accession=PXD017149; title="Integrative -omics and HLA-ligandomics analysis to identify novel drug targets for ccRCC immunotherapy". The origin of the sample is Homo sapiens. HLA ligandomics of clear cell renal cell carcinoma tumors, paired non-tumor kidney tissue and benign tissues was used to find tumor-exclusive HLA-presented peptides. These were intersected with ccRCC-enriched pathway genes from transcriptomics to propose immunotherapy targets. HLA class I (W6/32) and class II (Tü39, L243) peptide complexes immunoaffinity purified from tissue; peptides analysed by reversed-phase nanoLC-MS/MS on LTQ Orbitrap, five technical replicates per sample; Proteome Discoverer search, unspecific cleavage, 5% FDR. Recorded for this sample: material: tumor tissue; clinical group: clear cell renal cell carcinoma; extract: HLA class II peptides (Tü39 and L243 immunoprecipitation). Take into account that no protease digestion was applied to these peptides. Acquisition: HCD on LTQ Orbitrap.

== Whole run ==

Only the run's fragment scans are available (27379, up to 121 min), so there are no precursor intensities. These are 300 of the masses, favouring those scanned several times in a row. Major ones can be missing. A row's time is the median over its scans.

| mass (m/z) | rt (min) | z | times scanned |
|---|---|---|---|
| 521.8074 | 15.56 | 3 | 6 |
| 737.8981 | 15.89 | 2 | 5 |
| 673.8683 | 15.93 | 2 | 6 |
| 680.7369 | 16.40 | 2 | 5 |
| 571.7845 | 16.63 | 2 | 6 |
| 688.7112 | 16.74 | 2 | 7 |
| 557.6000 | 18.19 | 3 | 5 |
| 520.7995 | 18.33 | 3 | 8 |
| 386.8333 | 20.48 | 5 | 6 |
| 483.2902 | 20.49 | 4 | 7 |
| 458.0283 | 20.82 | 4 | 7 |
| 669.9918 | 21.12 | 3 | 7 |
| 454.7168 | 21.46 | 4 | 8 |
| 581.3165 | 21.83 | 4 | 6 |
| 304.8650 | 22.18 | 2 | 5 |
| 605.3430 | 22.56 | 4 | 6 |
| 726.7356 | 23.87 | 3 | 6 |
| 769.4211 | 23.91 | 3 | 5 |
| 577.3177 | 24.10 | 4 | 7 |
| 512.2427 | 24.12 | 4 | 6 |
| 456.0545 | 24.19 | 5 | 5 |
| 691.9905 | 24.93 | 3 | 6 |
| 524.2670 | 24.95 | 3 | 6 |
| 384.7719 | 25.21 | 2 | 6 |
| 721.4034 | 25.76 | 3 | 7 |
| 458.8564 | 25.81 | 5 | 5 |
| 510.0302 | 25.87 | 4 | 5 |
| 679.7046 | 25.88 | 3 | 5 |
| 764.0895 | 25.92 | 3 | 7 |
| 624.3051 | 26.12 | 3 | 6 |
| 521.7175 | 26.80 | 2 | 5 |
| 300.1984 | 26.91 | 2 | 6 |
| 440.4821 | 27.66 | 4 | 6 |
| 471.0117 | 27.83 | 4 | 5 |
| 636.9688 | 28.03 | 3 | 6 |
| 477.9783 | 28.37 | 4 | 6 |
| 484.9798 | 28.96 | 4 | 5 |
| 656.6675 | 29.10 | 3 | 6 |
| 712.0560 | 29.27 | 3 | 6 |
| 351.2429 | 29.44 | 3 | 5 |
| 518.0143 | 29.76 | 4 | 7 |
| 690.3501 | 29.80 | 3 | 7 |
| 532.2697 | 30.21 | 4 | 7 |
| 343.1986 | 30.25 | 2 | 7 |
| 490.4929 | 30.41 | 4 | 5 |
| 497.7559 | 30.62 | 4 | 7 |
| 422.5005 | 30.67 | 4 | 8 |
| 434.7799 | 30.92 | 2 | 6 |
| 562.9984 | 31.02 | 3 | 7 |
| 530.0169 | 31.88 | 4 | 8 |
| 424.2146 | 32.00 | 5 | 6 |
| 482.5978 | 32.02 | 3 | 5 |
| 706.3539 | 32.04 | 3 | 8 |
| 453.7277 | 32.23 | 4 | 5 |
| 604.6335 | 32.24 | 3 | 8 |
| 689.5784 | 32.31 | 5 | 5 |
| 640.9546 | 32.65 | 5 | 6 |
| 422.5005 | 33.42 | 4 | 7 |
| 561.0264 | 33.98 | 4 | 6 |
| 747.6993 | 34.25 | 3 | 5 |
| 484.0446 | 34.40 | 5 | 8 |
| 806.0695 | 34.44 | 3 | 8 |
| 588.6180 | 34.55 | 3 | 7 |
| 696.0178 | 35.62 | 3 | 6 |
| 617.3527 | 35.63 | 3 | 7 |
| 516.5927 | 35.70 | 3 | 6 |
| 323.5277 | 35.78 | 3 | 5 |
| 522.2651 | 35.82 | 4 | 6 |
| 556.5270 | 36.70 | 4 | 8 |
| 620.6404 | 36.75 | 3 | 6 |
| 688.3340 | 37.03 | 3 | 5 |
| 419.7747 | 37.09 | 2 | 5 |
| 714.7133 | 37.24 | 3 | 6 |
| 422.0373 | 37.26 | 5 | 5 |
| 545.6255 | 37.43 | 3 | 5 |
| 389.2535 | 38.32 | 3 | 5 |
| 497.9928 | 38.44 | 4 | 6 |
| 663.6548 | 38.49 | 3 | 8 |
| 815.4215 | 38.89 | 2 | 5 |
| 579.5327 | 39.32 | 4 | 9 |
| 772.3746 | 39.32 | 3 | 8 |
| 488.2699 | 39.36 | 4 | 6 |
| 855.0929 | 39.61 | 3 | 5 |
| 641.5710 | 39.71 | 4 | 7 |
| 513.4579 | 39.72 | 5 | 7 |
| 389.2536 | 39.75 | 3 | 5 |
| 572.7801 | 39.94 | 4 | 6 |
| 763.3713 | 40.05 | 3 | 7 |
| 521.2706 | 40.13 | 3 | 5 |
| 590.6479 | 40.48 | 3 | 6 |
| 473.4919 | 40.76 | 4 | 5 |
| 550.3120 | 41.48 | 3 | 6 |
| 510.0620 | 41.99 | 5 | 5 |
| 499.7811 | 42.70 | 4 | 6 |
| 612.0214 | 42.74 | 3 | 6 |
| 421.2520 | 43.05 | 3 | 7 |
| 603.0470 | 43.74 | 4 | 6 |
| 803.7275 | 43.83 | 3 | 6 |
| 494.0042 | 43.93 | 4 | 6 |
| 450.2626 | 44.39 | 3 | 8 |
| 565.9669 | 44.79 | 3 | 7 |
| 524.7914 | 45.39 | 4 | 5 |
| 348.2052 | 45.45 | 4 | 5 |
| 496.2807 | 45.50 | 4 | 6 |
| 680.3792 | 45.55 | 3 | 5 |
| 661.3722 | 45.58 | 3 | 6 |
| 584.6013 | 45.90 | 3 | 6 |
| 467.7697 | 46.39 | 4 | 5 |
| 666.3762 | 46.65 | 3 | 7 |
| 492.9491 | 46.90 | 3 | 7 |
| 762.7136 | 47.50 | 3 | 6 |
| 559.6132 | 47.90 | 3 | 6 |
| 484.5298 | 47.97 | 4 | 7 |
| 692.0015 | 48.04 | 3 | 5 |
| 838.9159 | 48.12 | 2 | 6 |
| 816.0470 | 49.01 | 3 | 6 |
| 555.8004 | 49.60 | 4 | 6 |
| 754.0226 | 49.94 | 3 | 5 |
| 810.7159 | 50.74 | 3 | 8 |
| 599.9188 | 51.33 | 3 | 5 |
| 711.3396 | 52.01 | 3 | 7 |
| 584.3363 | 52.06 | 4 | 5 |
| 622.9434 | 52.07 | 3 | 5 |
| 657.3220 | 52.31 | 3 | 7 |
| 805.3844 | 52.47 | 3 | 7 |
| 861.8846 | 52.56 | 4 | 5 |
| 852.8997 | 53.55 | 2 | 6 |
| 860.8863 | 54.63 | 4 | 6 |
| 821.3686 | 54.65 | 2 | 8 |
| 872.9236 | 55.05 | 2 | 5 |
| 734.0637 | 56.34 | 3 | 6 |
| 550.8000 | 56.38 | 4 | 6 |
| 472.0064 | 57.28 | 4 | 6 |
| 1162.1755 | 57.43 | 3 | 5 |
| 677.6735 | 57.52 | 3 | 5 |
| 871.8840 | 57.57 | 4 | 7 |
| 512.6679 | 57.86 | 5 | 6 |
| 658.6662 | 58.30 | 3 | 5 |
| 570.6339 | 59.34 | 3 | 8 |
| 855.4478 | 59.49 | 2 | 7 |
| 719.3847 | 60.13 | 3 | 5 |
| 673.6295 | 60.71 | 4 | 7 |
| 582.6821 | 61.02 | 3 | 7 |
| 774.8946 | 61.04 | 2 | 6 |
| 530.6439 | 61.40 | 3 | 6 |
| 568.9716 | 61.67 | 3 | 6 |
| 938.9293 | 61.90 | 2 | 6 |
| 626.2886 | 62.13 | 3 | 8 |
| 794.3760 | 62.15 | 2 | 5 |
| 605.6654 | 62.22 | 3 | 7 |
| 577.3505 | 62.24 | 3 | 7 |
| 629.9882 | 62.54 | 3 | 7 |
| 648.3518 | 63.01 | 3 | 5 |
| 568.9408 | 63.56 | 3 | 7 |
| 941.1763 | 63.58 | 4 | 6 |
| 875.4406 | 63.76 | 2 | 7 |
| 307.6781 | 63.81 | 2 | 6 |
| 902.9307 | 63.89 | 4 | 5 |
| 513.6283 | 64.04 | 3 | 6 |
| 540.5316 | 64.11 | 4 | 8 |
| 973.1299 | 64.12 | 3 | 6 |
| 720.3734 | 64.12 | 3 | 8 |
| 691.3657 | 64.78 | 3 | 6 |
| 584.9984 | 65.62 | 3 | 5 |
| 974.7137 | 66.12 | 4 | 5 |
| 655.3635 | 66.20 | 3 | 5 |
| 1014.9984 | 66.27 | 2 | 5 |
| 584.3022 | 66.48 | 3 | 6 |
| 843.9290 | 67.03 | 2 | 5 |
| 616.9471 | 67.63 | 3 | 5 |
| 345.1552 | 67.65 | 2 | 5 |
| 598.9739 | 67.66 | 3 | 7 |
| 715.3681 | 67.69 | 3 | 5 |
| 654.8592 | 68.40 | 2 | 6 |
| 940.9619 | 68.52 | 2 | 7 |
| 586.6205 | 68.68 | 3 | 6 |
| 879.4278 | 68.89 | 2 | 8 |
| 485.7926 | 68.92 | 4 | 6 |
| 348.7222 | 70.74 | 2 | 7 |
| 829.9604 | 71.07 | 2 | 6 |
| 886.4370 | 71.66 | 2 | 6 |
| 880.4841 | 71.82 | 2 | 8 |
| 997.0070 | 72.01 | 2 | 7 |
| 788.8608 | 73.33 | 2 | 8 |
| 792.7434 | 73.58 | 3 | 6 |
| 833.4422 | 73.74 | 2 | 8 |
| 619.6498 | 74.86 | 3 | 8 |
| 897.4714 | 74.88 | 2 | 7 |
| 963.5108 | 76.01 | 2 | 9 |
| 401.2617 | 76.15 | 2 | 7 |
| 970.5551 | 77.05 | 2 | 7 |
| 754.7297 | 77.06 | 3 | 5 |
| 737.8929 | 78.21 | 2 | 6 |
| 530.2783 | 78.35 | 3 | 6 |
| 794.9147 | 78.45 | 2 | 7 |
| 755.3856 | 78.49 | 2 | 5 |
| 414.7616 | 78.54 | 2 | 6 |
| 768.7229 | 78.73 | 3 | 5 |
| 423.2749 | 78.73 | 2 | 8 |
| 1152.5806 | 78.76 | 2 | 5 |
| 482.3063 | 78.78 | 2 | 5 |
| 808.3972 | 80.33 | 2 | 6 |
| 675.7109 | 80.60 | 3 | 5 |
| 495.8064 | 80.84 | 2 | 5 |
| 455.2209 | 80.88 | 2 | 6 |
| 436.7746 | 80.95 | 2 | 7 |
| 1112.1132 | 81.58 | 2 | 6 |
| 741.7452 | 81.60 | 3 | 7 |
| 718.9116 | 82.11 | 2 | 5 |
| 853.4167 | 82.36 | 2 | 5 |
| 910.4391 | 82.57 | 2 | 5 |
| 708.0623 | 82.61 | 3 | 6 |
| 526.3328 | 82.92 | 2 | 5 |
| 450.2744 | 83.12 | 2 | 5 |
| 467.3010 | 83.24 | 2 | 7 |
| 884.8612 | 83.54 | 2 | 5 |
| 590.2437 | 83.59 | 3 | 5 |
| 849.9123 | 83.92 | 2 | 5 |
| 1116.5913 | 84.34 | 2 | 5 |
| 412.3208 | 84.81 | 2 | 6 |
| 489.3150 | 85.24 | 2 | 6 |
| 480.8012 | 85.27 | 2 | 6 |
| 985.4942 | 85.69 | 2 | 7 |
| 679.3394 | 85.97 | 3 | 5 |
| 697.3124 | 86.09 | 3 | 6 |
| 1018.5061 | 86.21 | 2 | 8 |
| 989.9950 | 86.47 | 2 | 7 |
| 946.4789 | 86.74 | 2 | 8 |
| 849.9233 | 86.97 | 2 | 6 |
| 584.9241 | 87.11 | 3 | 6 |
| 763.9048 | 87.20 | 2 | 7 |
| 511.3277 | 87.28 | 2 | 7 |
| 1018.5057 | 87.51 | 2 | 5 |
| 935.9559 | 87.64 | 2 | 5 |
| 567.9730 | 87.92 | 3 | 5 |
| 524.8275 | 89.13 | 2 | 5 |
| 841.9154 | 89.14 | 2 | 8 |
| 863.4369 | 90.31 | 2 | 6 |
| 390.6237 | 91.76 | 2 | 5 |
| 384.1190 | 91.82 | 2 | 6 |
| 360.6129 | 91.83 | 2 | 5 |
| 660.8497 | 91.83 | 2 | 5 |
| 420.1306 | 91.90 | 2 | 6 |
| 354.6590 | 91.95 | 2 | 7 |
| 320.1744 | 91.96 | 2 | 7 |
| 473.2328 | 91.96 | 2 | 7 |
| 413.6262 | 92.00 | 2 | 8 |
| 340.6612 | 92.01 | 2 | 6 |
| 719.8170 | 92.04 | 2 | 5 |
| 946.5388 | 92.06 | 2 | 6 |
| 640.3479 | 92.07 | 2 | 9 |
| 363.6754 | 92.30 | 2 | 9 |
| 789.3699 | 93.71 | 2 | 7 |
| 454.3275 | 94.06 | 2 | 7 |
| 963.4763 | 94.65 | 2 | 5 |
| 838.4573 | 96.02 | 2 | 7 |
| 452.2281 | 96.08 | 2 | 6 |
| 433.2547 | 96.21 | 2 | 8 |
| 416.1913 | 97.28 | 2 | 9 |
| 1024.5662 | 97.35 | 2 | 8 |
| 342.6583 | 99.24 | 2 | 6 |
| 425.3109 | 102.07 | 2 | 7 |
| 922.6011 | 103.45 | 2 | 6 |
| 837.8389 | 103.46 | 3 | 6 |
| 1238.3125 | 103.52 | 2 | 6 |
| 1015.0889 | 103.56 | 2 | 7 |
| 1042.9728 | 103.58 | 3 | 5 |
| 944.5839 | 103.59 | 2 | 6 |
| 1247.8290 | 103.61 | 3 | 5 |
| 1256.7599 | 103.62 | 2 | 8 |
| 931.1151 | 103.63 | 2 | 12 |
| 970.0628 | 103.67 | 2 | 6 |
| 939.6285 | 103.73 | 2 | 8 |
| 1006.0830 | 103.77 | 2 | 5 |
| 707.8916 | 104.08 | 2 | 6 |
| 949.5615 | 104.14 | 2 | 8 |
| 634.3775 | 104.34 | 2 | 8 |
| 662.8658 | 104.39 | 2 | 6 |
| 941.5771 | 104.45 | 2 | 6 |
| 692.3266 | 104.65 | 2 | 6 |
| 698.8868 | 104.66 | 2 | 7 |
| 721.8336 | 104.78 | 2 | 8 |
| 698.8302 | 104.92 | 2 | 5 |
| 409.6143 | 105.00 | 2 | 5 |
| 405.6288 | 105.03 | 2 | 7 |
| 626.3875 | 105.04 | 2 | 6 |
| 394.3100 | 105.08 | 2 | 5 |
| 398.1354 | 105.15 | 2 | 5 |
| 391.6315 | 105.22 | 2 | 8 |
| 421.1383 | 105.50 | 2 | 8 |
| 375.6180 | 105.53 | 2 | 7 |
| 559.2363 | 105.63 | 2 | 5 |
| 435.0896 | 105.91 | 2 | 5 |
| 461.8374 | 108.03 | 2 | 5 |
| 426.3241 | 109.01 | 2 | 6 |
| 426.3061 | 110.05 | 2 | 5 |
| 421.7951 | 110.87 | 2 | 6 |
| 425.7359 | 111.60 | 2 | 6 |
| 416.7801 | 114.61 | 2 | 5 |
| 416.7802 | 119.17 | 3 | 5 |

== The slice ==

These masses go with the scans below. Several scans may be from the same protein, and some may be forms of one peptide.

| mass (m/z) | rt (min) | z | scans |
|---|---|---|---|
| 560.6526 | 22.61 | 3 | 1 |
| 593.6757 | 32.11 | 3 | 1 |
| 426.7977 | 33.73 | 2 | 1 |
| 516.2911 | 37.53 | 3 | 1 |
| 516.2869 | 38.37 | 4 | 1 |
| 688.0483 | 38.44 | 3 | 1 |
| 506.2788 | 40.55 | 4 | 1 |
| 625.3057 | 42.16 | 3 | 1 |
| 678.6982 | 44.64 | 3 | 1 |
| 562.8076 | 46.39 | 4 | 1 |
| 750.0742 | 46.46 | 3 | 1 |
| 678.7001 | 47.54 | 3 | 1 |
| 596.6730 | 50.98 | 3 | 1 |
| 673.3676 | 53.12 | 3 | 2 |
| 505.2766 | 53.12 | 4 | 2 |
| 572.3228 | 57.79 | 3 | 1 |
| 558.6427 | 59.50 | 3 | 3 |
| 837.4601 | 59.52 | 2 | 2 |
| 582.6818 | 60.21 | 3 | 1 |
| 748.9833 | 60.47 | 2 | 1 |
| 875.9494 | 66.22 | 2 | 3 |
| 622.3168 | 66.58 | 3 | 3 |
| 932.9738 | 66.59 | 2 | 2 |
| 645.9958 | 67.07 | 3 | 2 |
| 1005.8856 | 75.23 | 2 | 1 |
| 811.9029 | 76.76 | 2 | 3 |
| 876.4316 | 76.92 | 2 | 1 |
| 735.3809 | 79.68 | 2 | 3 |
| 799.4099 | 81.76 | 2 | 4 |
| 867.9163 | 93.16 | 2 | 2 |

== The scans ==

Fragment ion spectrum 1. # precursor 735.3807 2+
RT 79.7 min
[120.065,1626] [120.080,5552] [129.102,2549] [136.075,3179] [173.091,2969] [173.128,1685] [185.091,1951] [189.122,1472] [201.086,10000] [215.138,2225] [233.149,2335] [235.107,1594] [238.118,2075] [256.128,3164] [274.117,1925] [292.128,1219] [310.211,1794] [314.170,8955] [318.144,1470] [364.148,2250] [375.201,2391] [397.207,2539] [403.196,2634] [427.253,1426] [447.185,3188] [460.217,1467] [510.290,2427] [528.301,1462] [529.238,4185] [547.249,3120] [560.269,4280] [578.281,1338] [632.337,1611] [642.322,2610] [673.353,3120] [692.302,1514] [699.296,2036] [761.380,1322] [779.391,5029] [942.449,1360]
Putative IDs: {"AEILTYPSAFGSIT": "99%"}
Interpreted peaks: {"y1": 120.065, "immonium F": 120.080, "immonium Y": 136.075, "a2": 173.091, "internal-PS": 185.091, "b2": 201.086, "y2-H2O": 215.138, "y2": 233.149, "internal-PSA-H2O": 238.118, "internal-PSA": 256.128, "internal-FGS-H2O": 274.117, "internal-FGS": 292.128, "b3": 314.170, "internal-PSAF": 403.196, "b4": 427.253, "internal-PSAFG": 460.217, "b5-H2O": 510.290, "b5": 528.301, "internal-PSAFGS": 547.249, "b6-H2O": 673.353, "y8-H2O": 761.380, "y8": 779.391, "y9": 942.449}

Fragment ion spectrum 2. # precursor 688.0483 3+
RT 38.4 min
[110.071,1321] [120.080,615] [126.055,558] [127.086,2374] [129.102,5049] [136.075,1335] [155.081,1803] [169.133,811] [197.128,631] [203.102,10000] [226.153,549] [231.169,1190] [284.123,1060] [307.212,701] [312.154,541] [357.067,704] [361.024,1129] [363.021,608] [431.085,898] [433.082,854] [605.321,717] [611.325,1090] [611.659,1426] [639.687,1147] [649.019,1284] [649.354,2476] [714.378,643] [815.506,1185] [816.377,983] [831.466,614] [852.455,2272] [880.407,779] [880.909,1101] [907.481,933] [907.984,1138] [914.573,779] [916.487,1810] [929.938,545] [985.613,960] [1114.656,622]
Putative IDs: {"GPESSKKYAEAVTRAKQIV": "99%"}
Interpreted peaks: {"a2": 127.086, "immonium Y": 136.075, "b2": 155.081, "y2": 231.169, "b3": 284.123, "b7": 714.378, "y7": 815.506, "b16++": 852.455, "b17-H2O++": 907.481, "b17-H2O++ iso1": 907.984, "y8": 914.573, "b17++": 916.487, "y9": 985.613, "y10": 1114.656}

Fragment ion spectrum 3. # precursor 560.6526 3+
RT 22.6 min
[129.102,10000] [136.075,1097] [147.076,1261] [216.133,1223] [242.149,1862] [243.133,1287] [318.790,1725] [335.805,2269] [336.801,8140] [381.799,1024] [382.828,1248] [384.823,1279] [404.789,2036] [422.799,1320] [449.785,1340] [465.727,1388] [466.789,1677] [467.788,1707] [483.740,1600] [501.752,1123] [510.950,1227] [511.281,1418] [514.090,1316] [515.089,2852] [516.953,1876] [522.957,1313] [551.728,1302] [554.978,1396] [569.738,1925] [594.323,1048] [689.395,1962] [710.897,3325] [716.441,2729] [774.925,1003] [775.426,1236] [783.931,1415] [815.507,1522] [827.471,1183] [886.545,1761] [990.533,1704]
Putative IDs: {"SSKKYAEAVTRAKQI": "99%"}
Interpreted peaks: {"immonium Y": 136.075, "a2": 147.076, "b4++": 216.133, "y2-H2O": 242.149, "y2-NH3": 243.133, "prec-NH3+++": 554.978, "b5": 594.323, "y12++": 689.395, "b13++": 710.897, "y6": 716.441, "b14++": 774.925, "b14++ iso1": 775.426, "y7": 815.507, "y8": 886.545}

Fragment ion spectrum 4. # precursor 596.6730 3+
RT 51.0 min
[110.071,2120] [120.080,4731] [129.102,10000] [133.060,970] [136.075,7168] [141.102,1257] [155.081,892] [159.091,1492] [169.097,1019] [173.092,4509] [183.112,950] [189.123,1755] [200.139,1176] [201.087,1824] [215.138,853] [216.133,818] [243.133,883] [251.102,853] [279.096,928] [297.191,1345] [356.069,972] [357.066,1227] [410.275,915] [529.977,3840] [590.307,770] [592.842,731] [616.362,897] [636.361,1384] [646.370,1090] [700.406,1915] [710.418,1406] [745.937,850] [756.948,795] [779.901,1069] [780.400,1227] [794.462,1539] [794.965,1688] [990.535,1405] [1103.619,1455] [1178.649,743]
Putative IDs: {"AEPAKIEAFRASLSKLG": "90%"}
Interpreted peaks: {"immonium F": 120.080, "a2": 173.092, "y2": 189.123, "b2": 201.087, "internal-PAK": 297.191, "internal-PAKI": 410.275, "y15+++": 529.977, "y12++": 646.370, "y13++": 710.418, "y14++": 745.937, "y15++": 794.462, "y15++ iso1": 794.965, "y11": 1178.649}

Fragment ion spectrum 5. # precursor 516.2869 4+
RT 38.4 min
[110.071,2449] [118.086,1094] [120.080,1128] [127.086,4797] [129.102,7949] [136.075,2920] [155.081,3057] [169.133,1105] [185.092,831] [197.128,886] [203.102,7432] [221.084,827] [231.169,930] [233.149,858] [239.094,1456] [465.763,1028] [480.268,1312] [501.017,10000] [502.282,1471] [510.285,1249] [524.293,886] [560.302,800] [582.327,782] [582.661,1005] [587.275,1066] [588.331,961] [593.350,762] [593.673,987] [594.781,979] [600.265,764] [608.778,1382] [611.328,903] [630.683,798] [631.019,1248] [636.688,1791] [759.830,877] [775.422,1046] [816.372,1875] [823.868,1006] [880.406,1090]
Putative IDs: {"GPESSKKYAEAVTRAKQIV": "90%"}
Interpreted peaks: {"y1": 118.086, "a2": 127.086, "immonium Y": 136.075, "b2": 155.081, "y2": 231.169, "y11++": 593.350, "y16+++": 593.673, "b17+++": 611.328, "y17+++": 636.688}

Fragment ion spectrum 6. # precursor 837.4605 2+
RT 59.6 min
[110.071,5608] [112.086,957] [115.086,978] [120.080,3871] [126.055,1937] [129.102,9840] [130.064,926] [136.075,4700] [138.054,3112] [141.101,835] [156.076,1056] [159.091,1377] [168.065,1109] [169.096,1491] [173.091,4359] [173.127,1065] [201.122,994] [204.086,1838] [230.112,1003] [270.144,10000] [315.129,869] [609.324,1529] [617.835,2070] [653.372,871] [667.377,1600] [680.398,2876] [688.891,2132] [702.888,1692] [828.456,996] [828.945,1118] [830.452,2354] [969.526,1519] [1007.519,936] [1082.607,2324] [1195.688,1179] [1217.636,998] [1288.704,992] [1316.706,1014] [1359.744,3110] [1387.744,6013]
Putative IDs: {"AGGEFLLRYARVAPPG": "90%"}
Interpreted peaks: {"immonium R-NH3": 112.086, "immonium F": 120.080, "immonium Y": 136.075, "internal-AP-CO": 141.101, "internal-AP": 169.096, "y2": 173.091, "y3": 270.144, "b4": 315.129, "b11-NH3++": 609.324, "b11++": 617.835, "y12++": 680.398, "b13++": 702.888, "prec-H2O++": 828.456, "prec-NH3++": 828.945, "y8": 830.452, "y9-NH3": 969.526, "b9": 1007.519, "y10-NH3": 1082.607, "y11-NH3": 1195.688, "b11-NH3": 1217.636, "b12-NH3": 1316.706, "b13-NH3": 1387.744}

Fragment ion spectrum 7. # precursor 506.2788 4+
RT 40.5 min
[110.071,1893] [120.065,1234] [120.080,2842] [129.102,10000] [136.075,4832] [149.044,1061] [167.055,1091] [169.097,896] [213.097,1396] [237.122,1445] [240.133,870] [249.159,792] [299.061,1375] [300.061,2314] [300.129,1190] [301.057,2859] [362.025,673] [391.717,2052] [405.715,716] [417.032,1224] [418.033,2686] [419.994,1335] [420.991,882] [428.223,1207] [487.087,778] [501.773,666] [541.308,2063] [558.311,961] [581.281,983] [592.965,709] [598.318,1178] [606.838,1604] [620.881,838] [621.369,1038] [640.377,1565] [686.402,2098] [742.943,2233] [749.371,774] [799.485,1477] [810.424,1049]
Putative IDs: {"TKNRYFPAFEKVLKSHG": "98%"}
Interpreted peaks: {"immonium H": 110.071, "immonium F": 120.080, "immonium Y": 136.075, "y2": 213.097, "y3": 300.129, "b6++": 405.715, "y4": 428.223, "prec-H2O++++": 501.773, "y5": 541.308, "y10++": 558.311, "internal-NRYF": 581.281, "y15+++": 598.318, "y11++": 606.838, "y6": 640.377, "b6": 810.424}

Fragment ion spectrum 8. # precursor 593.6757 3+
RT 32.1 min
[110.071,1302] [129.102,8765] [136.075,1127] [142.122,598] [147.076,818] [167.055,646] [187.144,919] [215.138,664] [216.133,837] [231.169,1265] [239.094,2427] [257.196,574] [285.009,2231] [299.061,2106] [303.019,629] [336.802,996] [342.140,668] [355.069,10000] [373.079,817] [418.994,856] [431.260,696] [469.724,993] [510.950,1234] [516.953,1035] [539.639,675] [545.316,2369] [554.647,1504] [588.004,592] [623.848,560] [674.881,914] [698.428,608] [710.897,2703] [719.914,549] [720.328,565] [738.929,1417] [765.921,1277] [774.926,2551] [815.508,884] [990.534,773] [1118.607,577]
Relative to scan 3, the neutral mass is about 99.07 Da heavier. The peaks in common include scan 3's b4++, b13++ and b14++. Shifted by that mass, divided by the ion's charge: scan 3's y6 to 815.508 (y7 here), y12++ to 738.929 (y13++ here).
Putative IDs: {"SSKKYAEAVTRAKQIV": "90%"}
Interpreted peaks: {"immonium Y": 136.075, "a2": 147.076, "b4++": 216.133, "y2": 231.169, "b4": 431.260, "prec-NH3+++": 588.004, "y12++": 674.881, "b13++": 710.897, "y13++": 738.929, "b14-H2O++": 765.921, "b14++": 774.926, "y7": 815.508}

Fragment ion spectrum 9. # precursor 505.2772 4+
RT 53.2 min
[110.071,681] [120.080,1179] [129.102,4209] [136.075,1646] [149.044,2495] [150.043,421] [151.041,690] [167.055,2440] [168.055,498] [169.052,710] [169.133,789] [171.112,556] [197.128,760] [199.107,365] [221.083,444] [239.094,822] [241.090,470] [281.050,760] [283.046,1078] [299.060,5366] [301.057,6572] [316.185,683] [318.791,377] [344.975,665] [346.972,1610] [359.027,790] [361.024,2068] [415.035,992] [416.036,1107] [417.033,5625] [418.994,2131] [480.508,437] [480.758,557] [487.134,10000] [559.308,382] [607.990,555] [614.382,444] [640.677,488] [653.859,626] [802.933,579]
Putative IDs: {"VPTGMKIMEMSAKGIKPVT": "60%"}
Interpreted peaks: {"a2": 169.133, "b2": 197.128, "y3": 316.185, "y18++++": 480.508, "y18++++ iso1": 480.758, "y17+++": 607.990, "y6": 614.382}

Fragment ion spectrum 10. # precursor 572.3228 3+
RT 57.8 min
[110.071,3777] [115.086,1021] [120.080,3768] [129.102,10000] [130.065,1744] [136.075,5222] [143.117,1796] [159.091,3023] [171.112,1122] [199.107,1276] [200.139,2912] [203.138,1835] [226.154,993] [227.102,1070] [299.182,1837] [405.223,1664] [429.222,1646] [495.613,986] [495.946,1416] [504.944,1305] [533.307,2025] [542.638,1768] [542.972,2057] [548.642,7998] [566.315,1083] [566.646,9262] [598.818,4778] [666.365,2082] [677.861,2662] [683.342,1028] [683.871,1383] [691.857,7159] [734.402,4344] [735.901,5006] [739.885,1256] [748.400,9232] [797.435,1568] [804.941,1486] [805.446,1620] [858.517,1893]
Putative IDs: {"NIRGRMESIRWLLA": "90%"}
Interpreted peaks: {"immonium W": 159.091, "a2": 200.139, "y2": 203.138, "b5++": 299.182, "b7++": 429.222, "prec-H2O+++": 566.315, "prec-NH3+++": 566.646, "b10-NH3++": 598.818, "y11++": 666.365, "b11-NH3++": 691.857, "y12-NH3++": 735.901, "b12-NH3++": 748.400, "b13-NH3++": 804.941, "b13-NH3++ iso1": 805.446, "y7": 858.517}

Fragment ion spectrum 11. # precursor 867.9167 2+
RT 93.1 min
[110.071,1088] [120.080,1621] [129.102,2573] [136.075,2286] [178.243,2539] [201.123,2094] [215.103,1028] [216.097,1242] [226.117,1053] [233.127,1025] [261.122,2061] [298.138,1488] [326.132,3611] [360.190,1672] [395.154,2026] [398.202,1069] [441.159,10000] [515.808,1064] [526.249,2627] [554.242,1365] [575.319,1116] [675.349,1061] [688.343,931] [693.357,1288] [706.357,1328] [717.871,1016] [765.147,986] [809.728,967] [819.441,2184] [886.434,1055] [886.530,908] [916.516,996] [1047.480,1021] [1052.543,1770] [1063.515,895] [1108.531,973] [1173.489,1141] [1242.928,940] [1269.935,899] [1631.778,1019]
Putative IDs: {"(-17.03)-QDVDIEPYVSKMLGTG": "90%"}
Interpreted peaks: {"immonium Y": 136.075, "y3-H2O": 216.097, "a3": 298.138, "b3": 326.132, "internal-PYV": 360.190, "b4": 441.159, "a5": 526.249, "b5": 554.242, "internal-PYVSK": 575.319, "y7-H2O": 675.349, "y7": 693.357, "internal-PYVSKM": 706.357, "y10": 1052.543}

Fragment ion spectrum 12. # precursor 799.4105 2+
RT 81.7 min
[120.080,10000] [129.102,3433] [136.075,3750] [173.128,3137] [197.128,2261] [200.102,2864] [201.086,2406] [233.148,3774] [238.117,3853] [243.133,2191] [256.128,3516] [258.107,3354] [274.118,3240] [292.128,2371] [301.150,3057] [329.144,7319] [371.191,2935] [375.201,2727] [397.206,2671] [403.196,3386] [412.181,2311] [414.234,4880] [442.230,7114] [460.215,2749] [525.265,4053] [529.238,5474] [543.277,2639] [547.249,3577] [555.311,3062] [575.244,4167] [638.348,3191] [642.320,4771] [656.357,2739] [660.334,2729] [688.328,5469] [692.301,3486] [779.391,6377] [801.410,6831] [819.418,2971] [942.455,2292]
Compared with scan 1, this peptide measures about 128.06 Da heavier. The peaks in common include scan 1's y2, y8 and y9. Moved by the same mass: scan 1's b2 to 329.144 (b4 here), b3 to 442.230 (b5 here), b4 to 555.311 (b6 here), b5 to 656.357 (b7 here).
Putative IDs: {"AGAEILTYPSAFGSIT": "90%"}
Interpreted peaks: {"immonium F": 120.080, "immonium Y": 136.075, "b3": 200.102, "internal-AE": 201.086, "y2": 233.148, "internal-PSA-H2O": 238.117, "internal-EI": 243.133, "internal-PSA": 256.128, "internal-GAE": 258.107, "internal-FGS-H2O": 274.118, "internal-FGS": 292.128, "a4": 301.150, "b4": 329.144, "internal-GAEI": 371.191, "internal-PSAF": 403.196, "a5": 414.234, "b5": 442.230, "internal-PSAFG": 460.215, "internal-PSAFGS": 547.249, "b6": 555.311, "b7-H2O": 638.348, "b7": 656.357, "y8": 779.391, "b8-H2O": 801.410, "b8": 819.418, "y9": 942.455}

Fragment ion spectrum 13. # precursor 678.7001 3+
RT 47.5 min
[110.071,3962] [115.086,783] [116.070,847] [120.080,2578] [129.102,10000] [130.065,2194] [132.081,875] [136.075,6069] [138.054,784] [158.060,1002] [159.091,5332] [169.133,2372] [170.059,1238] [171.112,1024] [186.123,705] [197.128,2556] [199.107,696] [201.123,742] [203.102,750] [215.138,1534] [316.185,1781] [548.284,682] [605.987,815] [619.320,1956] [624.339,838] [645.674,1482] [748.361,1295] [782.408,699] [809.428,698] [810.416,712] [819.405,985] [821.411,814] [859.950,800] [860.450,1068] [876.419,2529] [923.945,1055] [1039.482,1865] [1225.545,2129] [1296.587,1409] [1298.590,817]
Putative IDs: {"VPTGMKIMEM(+15.99)SAKGIKPVT": "25%", "VPTGMKIM(+15.99)EMSAKGIKPVT": "20%", "VPTGM(+15.99)KIMEMSAKGIKPVT": "10%"}
Interpreted peaks (first sequence): {"a2": 169.133, "b2": 197.128, "y2-H2O": 201.123, "y3": 316.185, "y18+++": 645.674, "b16++": 859.950, "y16-NH3++": 860.450}

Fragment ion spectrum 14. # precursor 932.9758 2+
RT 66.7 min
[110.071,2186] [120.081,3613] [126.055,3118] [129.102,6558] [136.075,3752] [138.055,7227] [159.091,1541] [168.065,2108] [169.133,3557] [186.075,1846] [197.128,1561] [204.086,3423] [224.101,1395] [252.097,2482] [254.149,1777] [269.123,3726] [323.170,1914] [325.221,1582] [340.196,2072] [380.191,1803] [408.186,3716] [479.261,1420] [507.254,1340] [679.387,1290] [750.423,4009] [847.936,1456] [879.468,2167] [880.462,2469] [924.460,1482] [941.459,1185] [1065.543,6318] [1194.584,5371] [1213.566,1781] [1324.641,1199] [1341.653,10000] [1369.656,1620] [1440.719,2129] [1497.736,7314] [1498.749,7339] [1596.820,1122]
Putative IDs: {"NGPVGVFEWEAFARGTK": "90%"}
Interpreted peaks: {"immonium F": 120.081, "y1-H2O": 129.102, "immonium W": 159.091, "internal-PV-CO": 169.133, "internal-PV": 197.128, "b3-NH3": 252.097, "internal-GPV": 254.149, "b3": 269.123, "b5-NH3": 408.186, "b6-NH3": 507.254, "y6": 679.387, "y7": 750.423, "y8": 879.468, "prec-NH3++": 924.460, "y9": 1065.543, "y10": 1194.584, "y11-NH3": 1324.641, "y11": 1341.653, "y12": 1440.719, "y13": 1497.736, "y13 iso1": 1498.749, "y14": 1596.820}

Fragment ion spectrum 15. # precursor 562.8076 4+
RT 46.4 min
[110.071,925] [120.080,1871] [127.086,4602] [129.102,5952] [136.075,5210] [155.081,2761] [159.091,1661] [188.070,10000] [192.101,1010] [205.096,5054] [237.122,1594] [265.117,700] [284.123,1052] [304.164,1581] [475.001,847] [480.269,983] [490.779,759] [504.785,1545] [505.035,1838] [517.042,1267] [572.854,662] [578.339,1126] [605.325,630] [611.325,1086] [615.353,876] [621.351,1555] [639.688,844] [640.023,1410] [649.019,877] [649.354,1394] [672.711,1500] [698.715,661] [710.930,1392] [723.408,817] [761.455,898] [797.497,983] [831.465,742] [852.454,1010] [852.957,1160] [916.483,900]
Compared with scan 2, this peptide measures about 186.08 Da heavier. The peaks in common include scan 2's b2, b3, b16++ and b17++.
Putative IDs: {"GPESSKKYAEAVTRAKQIVW": "90%"}
Interpreted peaks: {"a2": 127.086, "immonium Y": 136.075, "b2": 155.081, "immonium W": 159.091, "y1": 205.096, "b3": 284.123, "y2": 304.164, "b17+++": 611.325, "b18+++": 649.019, "b18+++ iso1": 649.354, "y18+++": 698.715, "b16++": 852.454, "b16++ iso1": 852.957, "b17++": 916.483}

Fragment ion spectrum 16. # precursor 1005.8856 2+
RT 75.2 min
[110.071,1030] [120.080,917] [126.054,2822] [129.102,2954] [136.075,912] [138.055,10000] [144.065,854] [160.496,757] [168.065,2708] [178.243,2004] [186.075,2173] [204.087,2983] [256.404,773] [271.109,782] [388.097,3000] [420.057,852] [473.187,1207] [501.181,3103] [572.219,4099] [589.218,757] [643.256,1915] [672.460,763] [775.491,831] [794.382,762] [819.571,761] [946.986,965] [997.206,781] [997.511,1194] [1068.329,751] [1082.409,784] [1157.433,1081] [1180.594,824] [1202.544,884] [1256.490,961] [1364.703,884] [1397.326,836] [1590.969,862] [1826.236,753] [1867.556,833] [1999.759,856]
Putative IDs: no reliable match

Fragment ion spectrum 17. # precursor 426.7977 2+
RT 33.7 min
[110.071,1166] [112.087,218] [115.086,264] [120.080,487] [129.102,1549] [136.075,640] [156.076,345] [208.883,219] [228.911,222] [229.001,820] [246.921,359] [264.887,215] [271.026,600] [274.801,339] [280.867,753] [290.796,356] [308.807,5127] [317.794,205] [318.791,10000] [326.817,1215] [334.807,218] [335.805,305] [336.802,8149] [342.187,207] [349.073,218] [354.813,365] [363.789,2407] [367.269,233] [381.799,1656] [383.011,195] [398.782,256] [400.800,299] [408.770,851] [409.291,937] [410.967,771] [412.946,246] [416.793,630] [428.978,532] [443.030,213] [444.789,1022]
Putative IDs: unidentified

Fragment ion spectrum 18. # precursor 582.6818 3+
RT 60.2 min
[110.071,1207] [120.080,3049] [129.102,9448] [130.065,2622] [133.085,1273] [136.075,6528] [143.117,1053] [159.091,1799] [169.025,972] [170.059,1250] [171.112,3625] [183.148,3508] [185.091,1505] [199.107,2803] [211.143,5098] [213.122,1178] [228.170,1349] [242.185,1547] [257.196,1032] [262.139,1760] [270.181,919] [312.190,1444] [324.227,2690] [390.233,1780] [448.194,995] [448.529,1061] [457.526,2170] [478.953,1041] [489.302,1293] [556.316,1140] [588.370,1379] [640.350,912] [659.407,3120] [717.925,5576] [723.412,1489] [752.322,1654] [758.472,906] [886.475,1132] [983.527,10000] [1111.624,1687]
Putative IDs: {"TPLPLIKPYSGPRLPP": "90%"}
Interpreted peaks: {"immonium Y": 136.075, "a2": 171.112, "b2": 199.107, "y2": 213.122, "b3": 312.190, "internal-LPL": 324.227, "y13+++": 478.953, "y10++": 556.316, "y13++": 717.925, "y7": 723.412, "y8": 886.475, "y9": 983.527, "y10": 1111.624}
Likely also present: DPQTFYYAVAVVKKD [z=3] - y2 262.139, y3 390.233, y4 489.302, y5 588.370, y6 659.407, b6 752.322, y7 758.472

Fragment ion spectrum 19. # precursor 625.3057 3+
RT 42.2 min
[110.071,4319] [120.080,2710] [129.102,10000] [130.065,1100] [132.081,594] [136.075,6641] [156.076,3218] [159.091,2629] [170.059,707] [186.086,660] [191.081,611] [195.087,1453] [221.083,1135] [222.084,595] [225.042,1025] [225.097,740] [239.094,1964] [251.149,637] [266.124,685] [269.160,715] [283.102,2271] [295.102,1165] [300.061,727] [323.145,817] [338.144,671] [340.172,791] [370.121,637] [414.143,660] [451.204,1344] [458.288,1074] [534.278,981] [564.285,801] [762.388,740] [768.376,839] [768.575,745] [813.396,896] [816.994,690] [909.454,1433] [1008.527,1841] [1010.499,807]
Putative IDs: {"QGNMFGTKFETVHQIH": "90%"}
Interpreted peaks: {"immonium H": 110.071, "immonium F": 120.080, "y1": 156.076, "b2": 186.086, "y2-H2O": 251.149, "y2": 269.160, "b3-NH3": 283.102, "b4-NH3": 414.143, "y4": 534.278, "y8": 1010.499}

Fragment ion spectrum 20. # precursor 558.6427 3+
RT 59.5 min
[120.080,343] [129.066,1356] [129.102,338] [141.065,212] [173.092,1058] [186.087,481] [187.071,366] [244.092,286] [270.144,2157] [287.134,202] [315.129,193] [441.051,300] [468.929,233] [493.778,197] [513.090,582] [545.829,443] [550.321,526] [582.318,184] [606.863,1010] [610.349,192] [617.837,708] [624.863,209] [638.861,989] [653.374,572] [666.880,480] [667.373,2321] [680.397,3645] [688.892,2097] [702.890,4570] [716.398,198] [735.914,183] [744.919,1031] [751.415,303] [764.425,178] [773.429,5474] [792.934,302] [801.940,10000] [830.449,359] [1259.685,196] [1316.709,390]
Same neutral mass as scan 6, at another charge and at about the same time. Shared peaks include that scan's b4, b11++, b13++, y2, y3, y8 and y12++.
Putative IDs: {"AGGEFLLRYARVAPPG": "99%"}
Interpreted peaks: {"immonium F": 120.080, "b2": 129.066, "y2": 173.092, "b3": 186.087, "internal-GE": 187.071, "internal-GGE": 244.092, "y3": 270.144, "a4": 287.134, "b4": 315.129, "y9++": 493.778, "y10++": 550.321, "y11++": 606.863, "b11++": 617.837, "b12++": 667.373, "y12++": 680.397, "b13++": 702.890, "y13-H2O++": 735.914, "y13++": 744.919, "b14++": 751.415, "y14-H2O++": 764.425, "y14++": 773.429, "y15-H2O++": 792.934, "y15++": 801.940, "y8": 830.449, "b12-NH3": 1316.709}

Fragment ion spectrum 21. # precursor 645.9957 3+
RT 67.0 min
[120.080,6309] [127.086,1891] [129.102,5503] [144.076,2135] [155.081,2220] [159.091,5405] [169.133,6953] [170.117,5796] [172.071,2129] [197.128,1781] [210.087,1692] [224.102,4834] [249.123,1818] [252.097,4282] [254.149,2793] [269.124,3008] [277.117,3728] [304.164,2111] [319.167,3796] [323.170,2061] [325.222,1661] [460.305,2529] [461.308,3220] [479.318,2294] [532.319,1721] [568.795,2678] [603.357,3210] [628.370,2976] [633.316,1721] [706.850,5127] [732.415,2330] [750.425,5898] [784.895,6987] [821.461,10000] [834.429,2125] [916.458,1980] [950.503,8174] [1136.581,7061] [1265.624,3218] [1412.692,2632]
Relative to scan 14, the neutral mass is about 71.03 Da heavier. Recurring here: that scan's b3. Moved by the same mass: that scan's y6 to 750.425 (y7 here), y7 to 821.461 (y8 here), y8 to 950.503 (y9 here), y9 to 1136.581 (y10 here), y10 to 1265.624 (y11 here).
Putative IDs: {"NGPVGVFEWEAFARGTKA": "99%"}
Interpreted peaks: {"immonium F": 120.080, "internal-GP-CO": 127.086, "a2": 144.076, "internal-GP": 155.081, "immonium W": 159.091, "internal-PV-CO": 169.133, "b2": 172.071, "internal-PV": 197.128, "internal-FE-CO": 249.123, "b3-NH3": 252.097, "internal-GPV": 254.149, "b3": 269.124, "internal-FE": 277.117, "internal-GVF": 304.164, "y5": 532.319, "y10++": 568.795, "y6": 603.357, "y11++": 633.316, "y12++": 706.850, "y7-H2O": 732.415, "y7": 750.425, "y14++": 784.895, "y8": 821.461, "y15++": 834.429, "y9": 950.503, "y10": 1136.581, "y11": 1265.624, "y12": 1412.692}

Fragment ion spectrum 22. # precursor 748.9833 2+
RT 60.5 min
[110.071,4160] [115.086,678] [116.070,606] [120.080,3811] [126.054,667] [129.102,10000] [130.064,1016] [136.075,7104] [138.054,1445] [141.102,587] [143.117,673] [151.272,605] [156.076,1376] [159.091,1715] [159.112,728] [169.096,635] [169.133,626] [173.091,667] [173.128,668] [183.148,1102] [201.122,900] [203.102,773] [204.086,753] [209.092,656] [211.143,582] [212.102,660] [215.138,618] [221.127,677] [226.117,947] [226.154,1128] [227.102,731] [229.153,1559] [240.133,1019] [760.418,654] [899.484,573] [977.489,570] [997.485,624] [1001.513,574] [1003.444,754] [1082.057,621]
Putative IDs: unassigned

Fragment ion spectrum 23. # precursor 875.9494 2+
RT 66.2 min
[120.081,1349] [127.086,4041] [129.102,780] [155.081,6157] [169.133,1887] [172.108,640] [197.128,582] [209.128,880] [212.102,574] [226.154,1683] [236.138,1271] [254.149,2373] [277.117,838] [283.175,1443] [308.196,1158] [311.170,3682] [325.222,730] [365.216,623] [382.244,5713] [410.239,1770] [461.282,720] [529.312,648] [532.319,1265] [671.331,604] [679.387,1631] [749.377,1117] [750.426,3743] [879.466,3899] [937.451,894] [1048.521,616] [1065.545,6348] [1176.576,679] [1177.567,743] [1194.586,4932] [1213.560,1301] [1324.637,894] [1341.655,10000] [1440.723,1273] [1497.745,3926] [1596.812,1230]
Against scan 14, this peptide measures about 114.05 Da lighter. The peaks in common include scan 14's y7, y8, y9, y10, y11, y12, y13 and y14.
Putative IDs: {"GPVGVFEWEAFARGTK": "99%"}
Interpreted peaks: {"immonium F": 120.081, "a2": 127.086, "y1-H2O": 129.102, "b2": 155.081, "internal-PV-CO": 169.133, "internal-PV": 197.128, "a3": 226.154, "b3-H2O": 236.138, "b3": 254.149, "internal-FE": 277.117, "a4": 283.175, "b4": 311.170, "a5": 382.244, "b5": 410.239, "y4": 461.282, "y5": 532.319, "y11++": 671.331, "y6": 679.387, "y13++": 749.377, "y7": 750.426, "y8": 879.466, "y9-NH3": 1048.521, "y9": 1065.545, "y10-H2O": 1176.576, "y10-NH3": 1177.567, "y10": 1194.586, "y11-NH3": 1324.637, "y11": 1341.655, "y12": 1440.723, "y13": 1497.745, "y14": 1596.812}

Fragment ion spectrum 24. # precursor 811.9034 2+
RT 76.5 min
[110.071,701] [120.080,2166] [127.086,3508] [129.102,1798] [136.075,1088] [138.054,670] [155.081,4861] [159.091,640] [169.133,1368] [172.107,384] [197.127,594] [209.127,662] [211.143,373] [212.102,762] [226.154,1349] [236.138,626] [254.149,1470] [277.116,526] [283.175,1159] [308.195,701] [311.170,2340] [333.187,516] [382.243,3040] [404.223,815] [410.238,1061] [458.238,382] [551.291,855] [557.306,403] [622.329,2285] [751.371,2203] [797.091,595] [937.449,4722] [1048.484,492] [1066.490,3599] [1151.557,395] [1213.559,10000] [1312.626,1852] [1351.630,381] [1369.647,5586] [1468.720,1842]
Against scan 23, this peptide measures about 128.09 Da lighter. Shared peaks include scan 23's b2, b3, b4 and b5. Moved by the same mass: that scan's y4 to 333.187 (y3 here), y5 to 404.223 (y4 here), y6 to 551.291 (y5 here), y7 to 622.329 (y6 here), y8 to 751.371 (y7 here).
Putative IDs: {"GPVGVFEWEAFARGT": "99%"}
Interpreted peaks: {"immonium F": 120.080, "a2": 127.086, "b2": 155.081, "immonium W": 159.091, "internal-PV-CO": 169.133, "internal-PV": 197.127, "a3": 226.154, "b3-H2O": 236.138, "b3": 254.149, "internal-FE": 277.116, "a4": 283.175, "b4": 311.170, "y3": 333.187, "a5": 382.243, "y4": 404.223, "b5": 410.238, "y5": 551.291, "b6": 557.306, "y6": 622.329, "y7": 751.371, "y8": 937.449, "y9-H2O": 1048.484, "y9": 1066.490, "y10": 1213.559, "y11": 1312.626, "y12-H2O": 1351.630, "y12": 1369.647, "y13": 1468.720}

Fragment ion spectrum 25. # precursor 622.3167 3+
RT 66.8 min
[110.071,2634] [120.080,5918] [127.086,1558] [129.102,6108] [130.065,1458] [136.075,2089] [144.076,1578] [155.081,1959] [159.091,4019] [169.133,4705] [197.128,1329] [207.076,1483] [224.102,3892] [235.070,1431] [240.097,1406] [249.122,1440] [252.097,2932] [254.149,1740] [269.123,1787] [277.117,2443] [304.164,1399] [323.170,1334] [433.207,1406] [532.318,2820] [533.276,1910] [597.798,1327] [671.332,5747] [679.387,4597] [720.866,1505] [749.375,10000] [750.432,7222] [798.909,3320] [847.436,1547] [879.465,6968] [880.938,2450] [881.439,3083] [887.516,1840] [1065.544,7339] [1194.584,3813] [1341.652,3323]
The same neutral mass as scan 14, at another charge and at about the same time. Recurring here: that scan's b3, y6, y8, y9, y10 and y11.
Putative IDs: {"NGPVGVFEWEAFARGTK": "99%"}
Interpreted peaks: {"immonium F": 120.080, "internal-GP-CO": 127.086, "y1-H2O": 129.102, "a2": 144.076, "internal-GP": 155.081, "immonium W": 159.091, "internal-PV-CO": 169.133, "internal-PV": 197.128, "internal-FE-CO": 249.122, "b3-NH3": 252.097, "internal-GPV": 254.149, "b3": 269.123, "internal-FE": 277.117, "internal-GVF": 304.164, "internal-GVFE": 433.207, "y5": 532.318, "y9++": 533.276, "y10++": 597.798, "y11++": 671.332, "y6": 679.387, "y12++": 720.866, "y13++": 749.375, "y14++": 798.909, "y15++": 847.436, "y8": 879.465, "y9": 1065.544, "y10": 1194.584, "y11": 1341.652}

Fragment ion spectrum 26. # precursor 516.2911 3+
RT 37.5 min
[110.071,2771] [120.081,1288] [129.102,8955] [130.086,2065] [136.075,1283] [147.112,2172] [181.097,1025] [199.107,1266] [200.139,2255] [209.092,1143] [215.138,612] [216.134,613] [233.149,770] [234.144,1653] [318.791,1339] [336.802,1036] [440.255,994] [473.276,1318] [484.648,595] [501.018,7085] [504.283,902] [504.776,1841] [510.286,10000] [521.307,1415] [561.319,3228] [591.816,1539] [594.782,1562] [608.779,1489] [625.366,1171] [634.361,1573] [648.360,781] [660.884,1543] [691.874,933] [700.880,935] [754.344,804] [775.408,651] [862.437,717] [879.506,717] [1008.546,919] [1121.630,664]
Putative IDs: {"EPAKIEAFRASLSK": "99%"}
Interpreted peaks: {"immonium F": 120.081, "y1-H2O": 129.102, "y1-NH3": 130.086, "y1": 147.112, "a2": 199.107, "internal-AK": 200.139, "b2-H2O": 209.092, "y2-H2O": 216.134, "y2": 234.144, "y8++": 440.255, "y13+++": 473.276, "y9++": 504.776, "prec-H2O+++": 510.286, "b5-H2O": 521.307, "y10++": 561.319, "b11-H2O++": 591.816, "y11++": 625.366, "b12-H2O++": 648.360, "y12++": 660.884, "b13-H2O++": 691.874, "b13++": 700.880, "y8": 879.506, "y9": 1008.546, "y10": 1121.630}

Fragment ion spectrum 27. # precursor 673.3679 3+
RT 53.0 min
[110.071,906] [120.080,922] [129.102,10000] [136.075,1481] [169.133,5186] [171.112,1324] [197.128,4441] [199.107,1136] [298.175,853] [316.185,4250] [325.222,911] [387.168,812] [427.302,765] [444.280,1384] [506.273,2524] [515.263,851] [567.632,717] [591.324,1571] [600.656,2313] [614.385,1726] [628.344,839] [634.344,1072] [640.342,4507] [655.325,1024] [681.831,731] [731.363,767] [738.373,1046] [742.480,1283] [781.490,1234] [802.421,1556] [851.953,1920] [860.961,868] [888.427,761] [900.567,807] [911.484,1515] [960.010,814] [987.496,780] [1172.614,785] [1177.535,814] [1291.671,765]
Putative IDs: {"VPTGMKIMEMSAKGIKPVT": "99%"}
Interpreted peaks: {"a2": 169.133, "internal-GI": 171.112, "b2": 197.128, "internal-PT": 199.107, "b3": 298.175, "y3": 316.185, "internal-KPV": 325.222, "internal-PTGM": 387.168, "internal-KGIK": 427.302, "y4": 444.280, "internal-PTGMK": 515.263, "y6": 614.385, "internal-PTGMKI": 628.344, "y18+++": 640.342, "b14++": 731.363, "y7": 742.480, "b16++": 851.953, "y16++": 860.961, "y17++": 911.484, "y18++": 960.010, "b9": 987.496, "y12": 1291.671}

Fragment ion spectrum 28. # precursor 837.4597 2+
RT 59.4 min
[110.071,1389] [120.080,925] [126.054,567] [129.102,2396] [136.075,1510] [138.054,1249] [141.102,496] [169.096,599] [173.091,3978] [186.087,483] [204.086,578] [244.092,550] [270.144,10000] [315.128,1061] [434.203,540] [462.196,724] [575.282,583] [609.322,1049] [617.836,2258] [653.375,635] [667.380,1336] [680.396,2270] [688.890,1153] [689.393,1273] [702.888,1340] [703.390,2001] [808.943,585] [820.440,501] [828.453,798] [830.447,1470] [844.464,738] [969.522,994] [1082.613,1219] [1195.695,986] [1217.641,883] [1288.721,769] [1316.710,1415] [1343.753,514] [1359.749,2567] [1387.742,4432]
Same neutral mass as scan 20, at another charge and at about the same time. Recurring here: scan 20's b3, b4, b11++, b13++, y2, y3, y8 and y12++.
Putative IDs: {"AGGEFLLRYARVAPPG": "99%"}
Interpreted peaks: {"immonium F": 120.080, "immonium Y": 136.075, "internal-AP-CO": 141.102, "internal-AP": 169.096, "y2": 173.091, "b3": 186.087, "internal-GGE": 244.092, "y3": 270.144, "b4": 315.128, "a5": 434.203, "b5": 462.196, "b6": 575.282, "b11-NH3++": 609.322, "b11++": 617.836, "y7": 667.380, "y12++": 680.396, "b13++": 702.888, "b13++ iso1": 703.390, "prec-H2O++": 828.453, "y8": 830.447, "b8": 844.464, "y9-NH3": 969.522, "y10-NH3": 1082.613, "y11-NH3": 1195.695, "b11-NH3": 1217.641, "b12-NH3": 1316.710, "b13-NH3": 1387.742}

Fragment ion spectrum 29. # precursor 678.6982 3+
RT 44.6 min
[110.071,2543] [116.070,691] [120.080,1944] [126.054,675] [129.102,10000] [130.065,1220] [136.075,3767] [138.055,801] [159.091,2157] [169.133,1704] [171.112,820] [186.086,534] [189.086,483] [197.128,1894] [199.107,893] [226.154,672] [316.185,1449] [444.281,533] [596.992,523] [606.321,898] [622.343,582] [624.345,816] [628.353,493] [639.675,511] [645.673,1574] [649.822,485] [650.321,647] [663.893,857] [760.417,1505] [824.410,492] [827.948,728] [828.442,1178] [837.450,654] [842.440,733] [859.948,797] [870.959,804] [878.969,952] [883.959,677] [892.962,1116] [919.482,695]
Putative IDs: {"VPTGMKIMEM(+15.99)SAKGIKPVT": "25%", "VPTGMKIM(+15.99)EMSAKGIKPVT": "20%", "VPTGM(+15.99)KIMEMSAKGIKPVT": "10%"}
Interpreted peaks (first sequence): {"a2": 169.133, "b2": 197.128, "y3": 316.185, "y4": 444.281, "y18+++": 645.673, "b16++": 859.948, "y17++": 919.482}

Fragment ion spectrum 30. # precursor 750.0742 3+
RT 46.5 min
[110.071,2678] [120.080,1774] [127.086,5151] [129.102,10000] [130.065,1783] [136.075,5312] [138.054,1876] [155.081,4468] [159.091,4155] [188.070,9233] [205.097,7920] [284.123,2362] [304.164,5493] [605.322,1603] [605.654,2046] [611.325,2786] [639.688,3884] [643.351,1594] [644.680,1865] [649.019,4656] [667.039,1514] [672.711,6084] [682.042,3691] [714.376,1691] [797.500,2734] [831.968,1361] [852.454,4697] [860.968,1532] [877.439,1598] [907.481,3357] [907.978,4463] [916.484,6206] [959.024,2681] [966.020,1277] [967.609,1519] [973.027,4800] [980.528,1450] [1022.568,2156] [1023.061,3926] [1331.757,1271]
Same neutral mass as scan 15, in a different charge state and at about the same time. Shared peaks include scan 15's b2, b3, b16++, b17++, y1 and y2.
Putative IDs: {"GPESSKKYAEAVTRAKQIVW": "90%"}
Interpreted peaks: {"a2": 127.086, "immonium Y": 136.075, "b2": 155.081, "immonium W": 159.091, "y1": 205.097, "b3": 284.123, "y2": 304.164, "b7": 714.376, "y14++": 831.968, "b16++": 852.454, "b8": 877.439, "b17-H2O++": 907.481, "b17-NH3++": 907.978, "b17++": 916.484, "b18++": 973.027, "b19++": 1022.568, "b19++ iso1": 1023.061}

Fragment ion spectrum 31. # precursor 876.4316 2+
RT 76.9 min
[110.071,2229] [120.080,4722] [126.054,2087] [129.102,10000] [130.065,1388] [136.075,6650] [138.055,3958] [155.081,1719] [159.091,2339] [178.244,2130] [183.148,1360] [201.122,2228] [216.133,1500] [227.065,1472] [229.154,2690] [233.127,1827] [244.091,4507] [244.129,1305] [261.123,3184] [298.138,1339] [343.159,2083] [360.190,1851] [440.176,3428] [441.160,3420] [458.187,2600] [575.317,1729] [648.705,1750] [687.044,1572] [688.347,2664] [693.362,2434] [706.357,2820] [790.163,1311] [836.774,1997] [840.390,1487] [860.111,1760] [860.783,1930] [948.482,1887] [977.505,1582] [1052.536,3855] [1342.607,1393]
Compared with scan 11, the neutral mass is about 17.03 Da heavier. The peaks in common include scan 11's y7 and y10. Moved by the same mass: scan 11's b3 to 343.159, b4 to 458.187.
Putative IDs: {"QDVDIEPYVSKMLGTG": "90%"}
Interpreted peaks: {"immonium Y": 136.075, "b2-NH3": 227.065, "b2": 244.091, "b3": 343.159, "internal-PYV": 360.190, "b4-H2O": 440.176, "b4-NH3": 441.160, "b4": 458.187, "internal-PYVSK": 575.317, "y7": 693.362, "internal-PYVSKM": 706.357, "y10": 1052.536}

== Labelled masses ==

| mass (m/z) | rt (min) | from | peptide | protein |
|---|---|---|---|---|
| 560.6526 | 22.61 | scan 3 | SSKKYAEAVTRAKQI | PGK1 |
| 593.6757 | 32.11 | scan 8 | SSKKYAEAVTRAKQIV | PGK1 |
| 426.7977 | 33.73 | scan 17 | unknown | - |
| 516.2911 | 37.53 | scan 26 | EPAKIEAFRASLSK | PGK1 |
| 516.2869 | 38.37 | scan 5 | GPESSKKYAEAVTRAKQIV | PGK1 |
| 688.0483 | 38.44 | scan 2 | GPESSKKYAEAVTRAKQIV | PGK1 |
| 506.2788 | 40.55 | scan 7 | TKNRYFPAFEKVLKSHG | GSTA2 |
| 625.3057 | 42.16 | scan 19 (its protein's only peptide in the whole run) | QGNMFGTKFETVHQIH | MPP1 (rests on one peptide) |
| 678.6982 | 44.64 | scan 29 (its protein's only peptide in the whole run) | VPTGMKIMEM(+15.99)SAKGIKPVT (only a guess) | ALDH9A1, if the peptide is right (rests on one peptide) |
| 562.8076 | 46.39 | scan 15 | GPESSKKYAEAVTRAKQIVW | PGK1 |
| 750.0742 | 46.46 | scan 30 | GPESSKKYAEAVTRAKQIVW | PGK1 |
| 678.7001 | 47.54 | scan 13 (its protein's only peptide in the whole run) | VPTGMKIMEM(+15.99)SAKGIKPVT (only a guess) | ALDH9A1, if the peptide is right (rests on one peptide) |
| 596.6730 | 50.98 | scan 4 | AEPAKIEAFRASLSKLG | PGK1 |
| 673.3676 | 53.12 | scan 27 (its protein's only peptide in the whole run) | VPTGMKIMEMSAKGIKPVT | ALDH9A1 (rests on one peptide) |
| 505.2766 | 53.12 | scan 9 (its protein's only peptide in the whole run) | VPTGMKIMEMSAKGIKPVT (uncertain) | ALDH9A1, if the peptide is right (rests on one peptide) |
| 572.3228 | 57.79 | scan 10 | NIRGRMESIRWLLA | GSTA2 |
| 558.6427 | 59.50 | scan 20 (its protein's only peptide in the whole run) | AGGEFLLRYARVAPPG | RENBP (rests on one peptide) |
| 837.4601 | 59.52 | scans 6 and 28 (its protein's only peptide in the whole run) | AGGEFLLRYARVAPPG | RENBP (rests on one peptide) |
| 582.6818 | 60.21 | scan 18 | TPLPLIKPYSGPRLPP | TAF9 |
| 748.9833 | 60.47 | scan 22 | unknown | - |
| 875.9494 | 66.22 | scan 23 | GPVGVFEWEAFARGTK | PGK1 |
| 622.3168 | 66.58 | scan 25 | NGPVGVFEWEAFARGTK | PGK1 |
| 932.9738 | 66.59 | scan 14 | NGPVGVFEWEAFARGTK | PGK1 |
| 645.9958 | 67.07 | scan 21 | NGPVGVFEWEAFARGTKA | PGK1 |
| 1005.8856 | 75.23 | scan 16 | unknown | - |
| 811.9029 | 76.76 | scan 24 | GPVGVFEWEAFARGT | PGK1 |
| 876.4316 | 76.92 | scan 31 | QDVDIEPYVSKMLGTG | SPAG9 (or a close relative) |
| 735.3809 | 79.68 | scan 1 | AEILTYPSAFGSIT | NIT1 |
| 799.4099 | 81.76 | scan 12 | AGAEILTYPSAFGSIT | NIT1 |
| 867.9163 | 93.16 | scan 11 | (-17.03)-QDVDIEPYVSKMLGTG | SPAG9 (or a close relative) |

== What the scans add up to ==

- Scans 1 and 12: 2 peptides of Deaminated glutathione amidase (NIT1, Q86X76). These scans cover residues 218-233 of its 327 residues.
- Scans 2, 3, 4, 5, 8, 14, 15, 21, 23, 24, 25, 26 and 30: 10 peptides of Phosphoglycerate kinase 1 (PGK1, P00558). These scans cover residues 142-158 and 317-354 of its 417 residues.
- Scans 7 and 10: 2 peptides of Glutathione S-transferase A2 (GSTA2, P09210). These scans cover residues 11-24 and 128-144 of its 222 residues.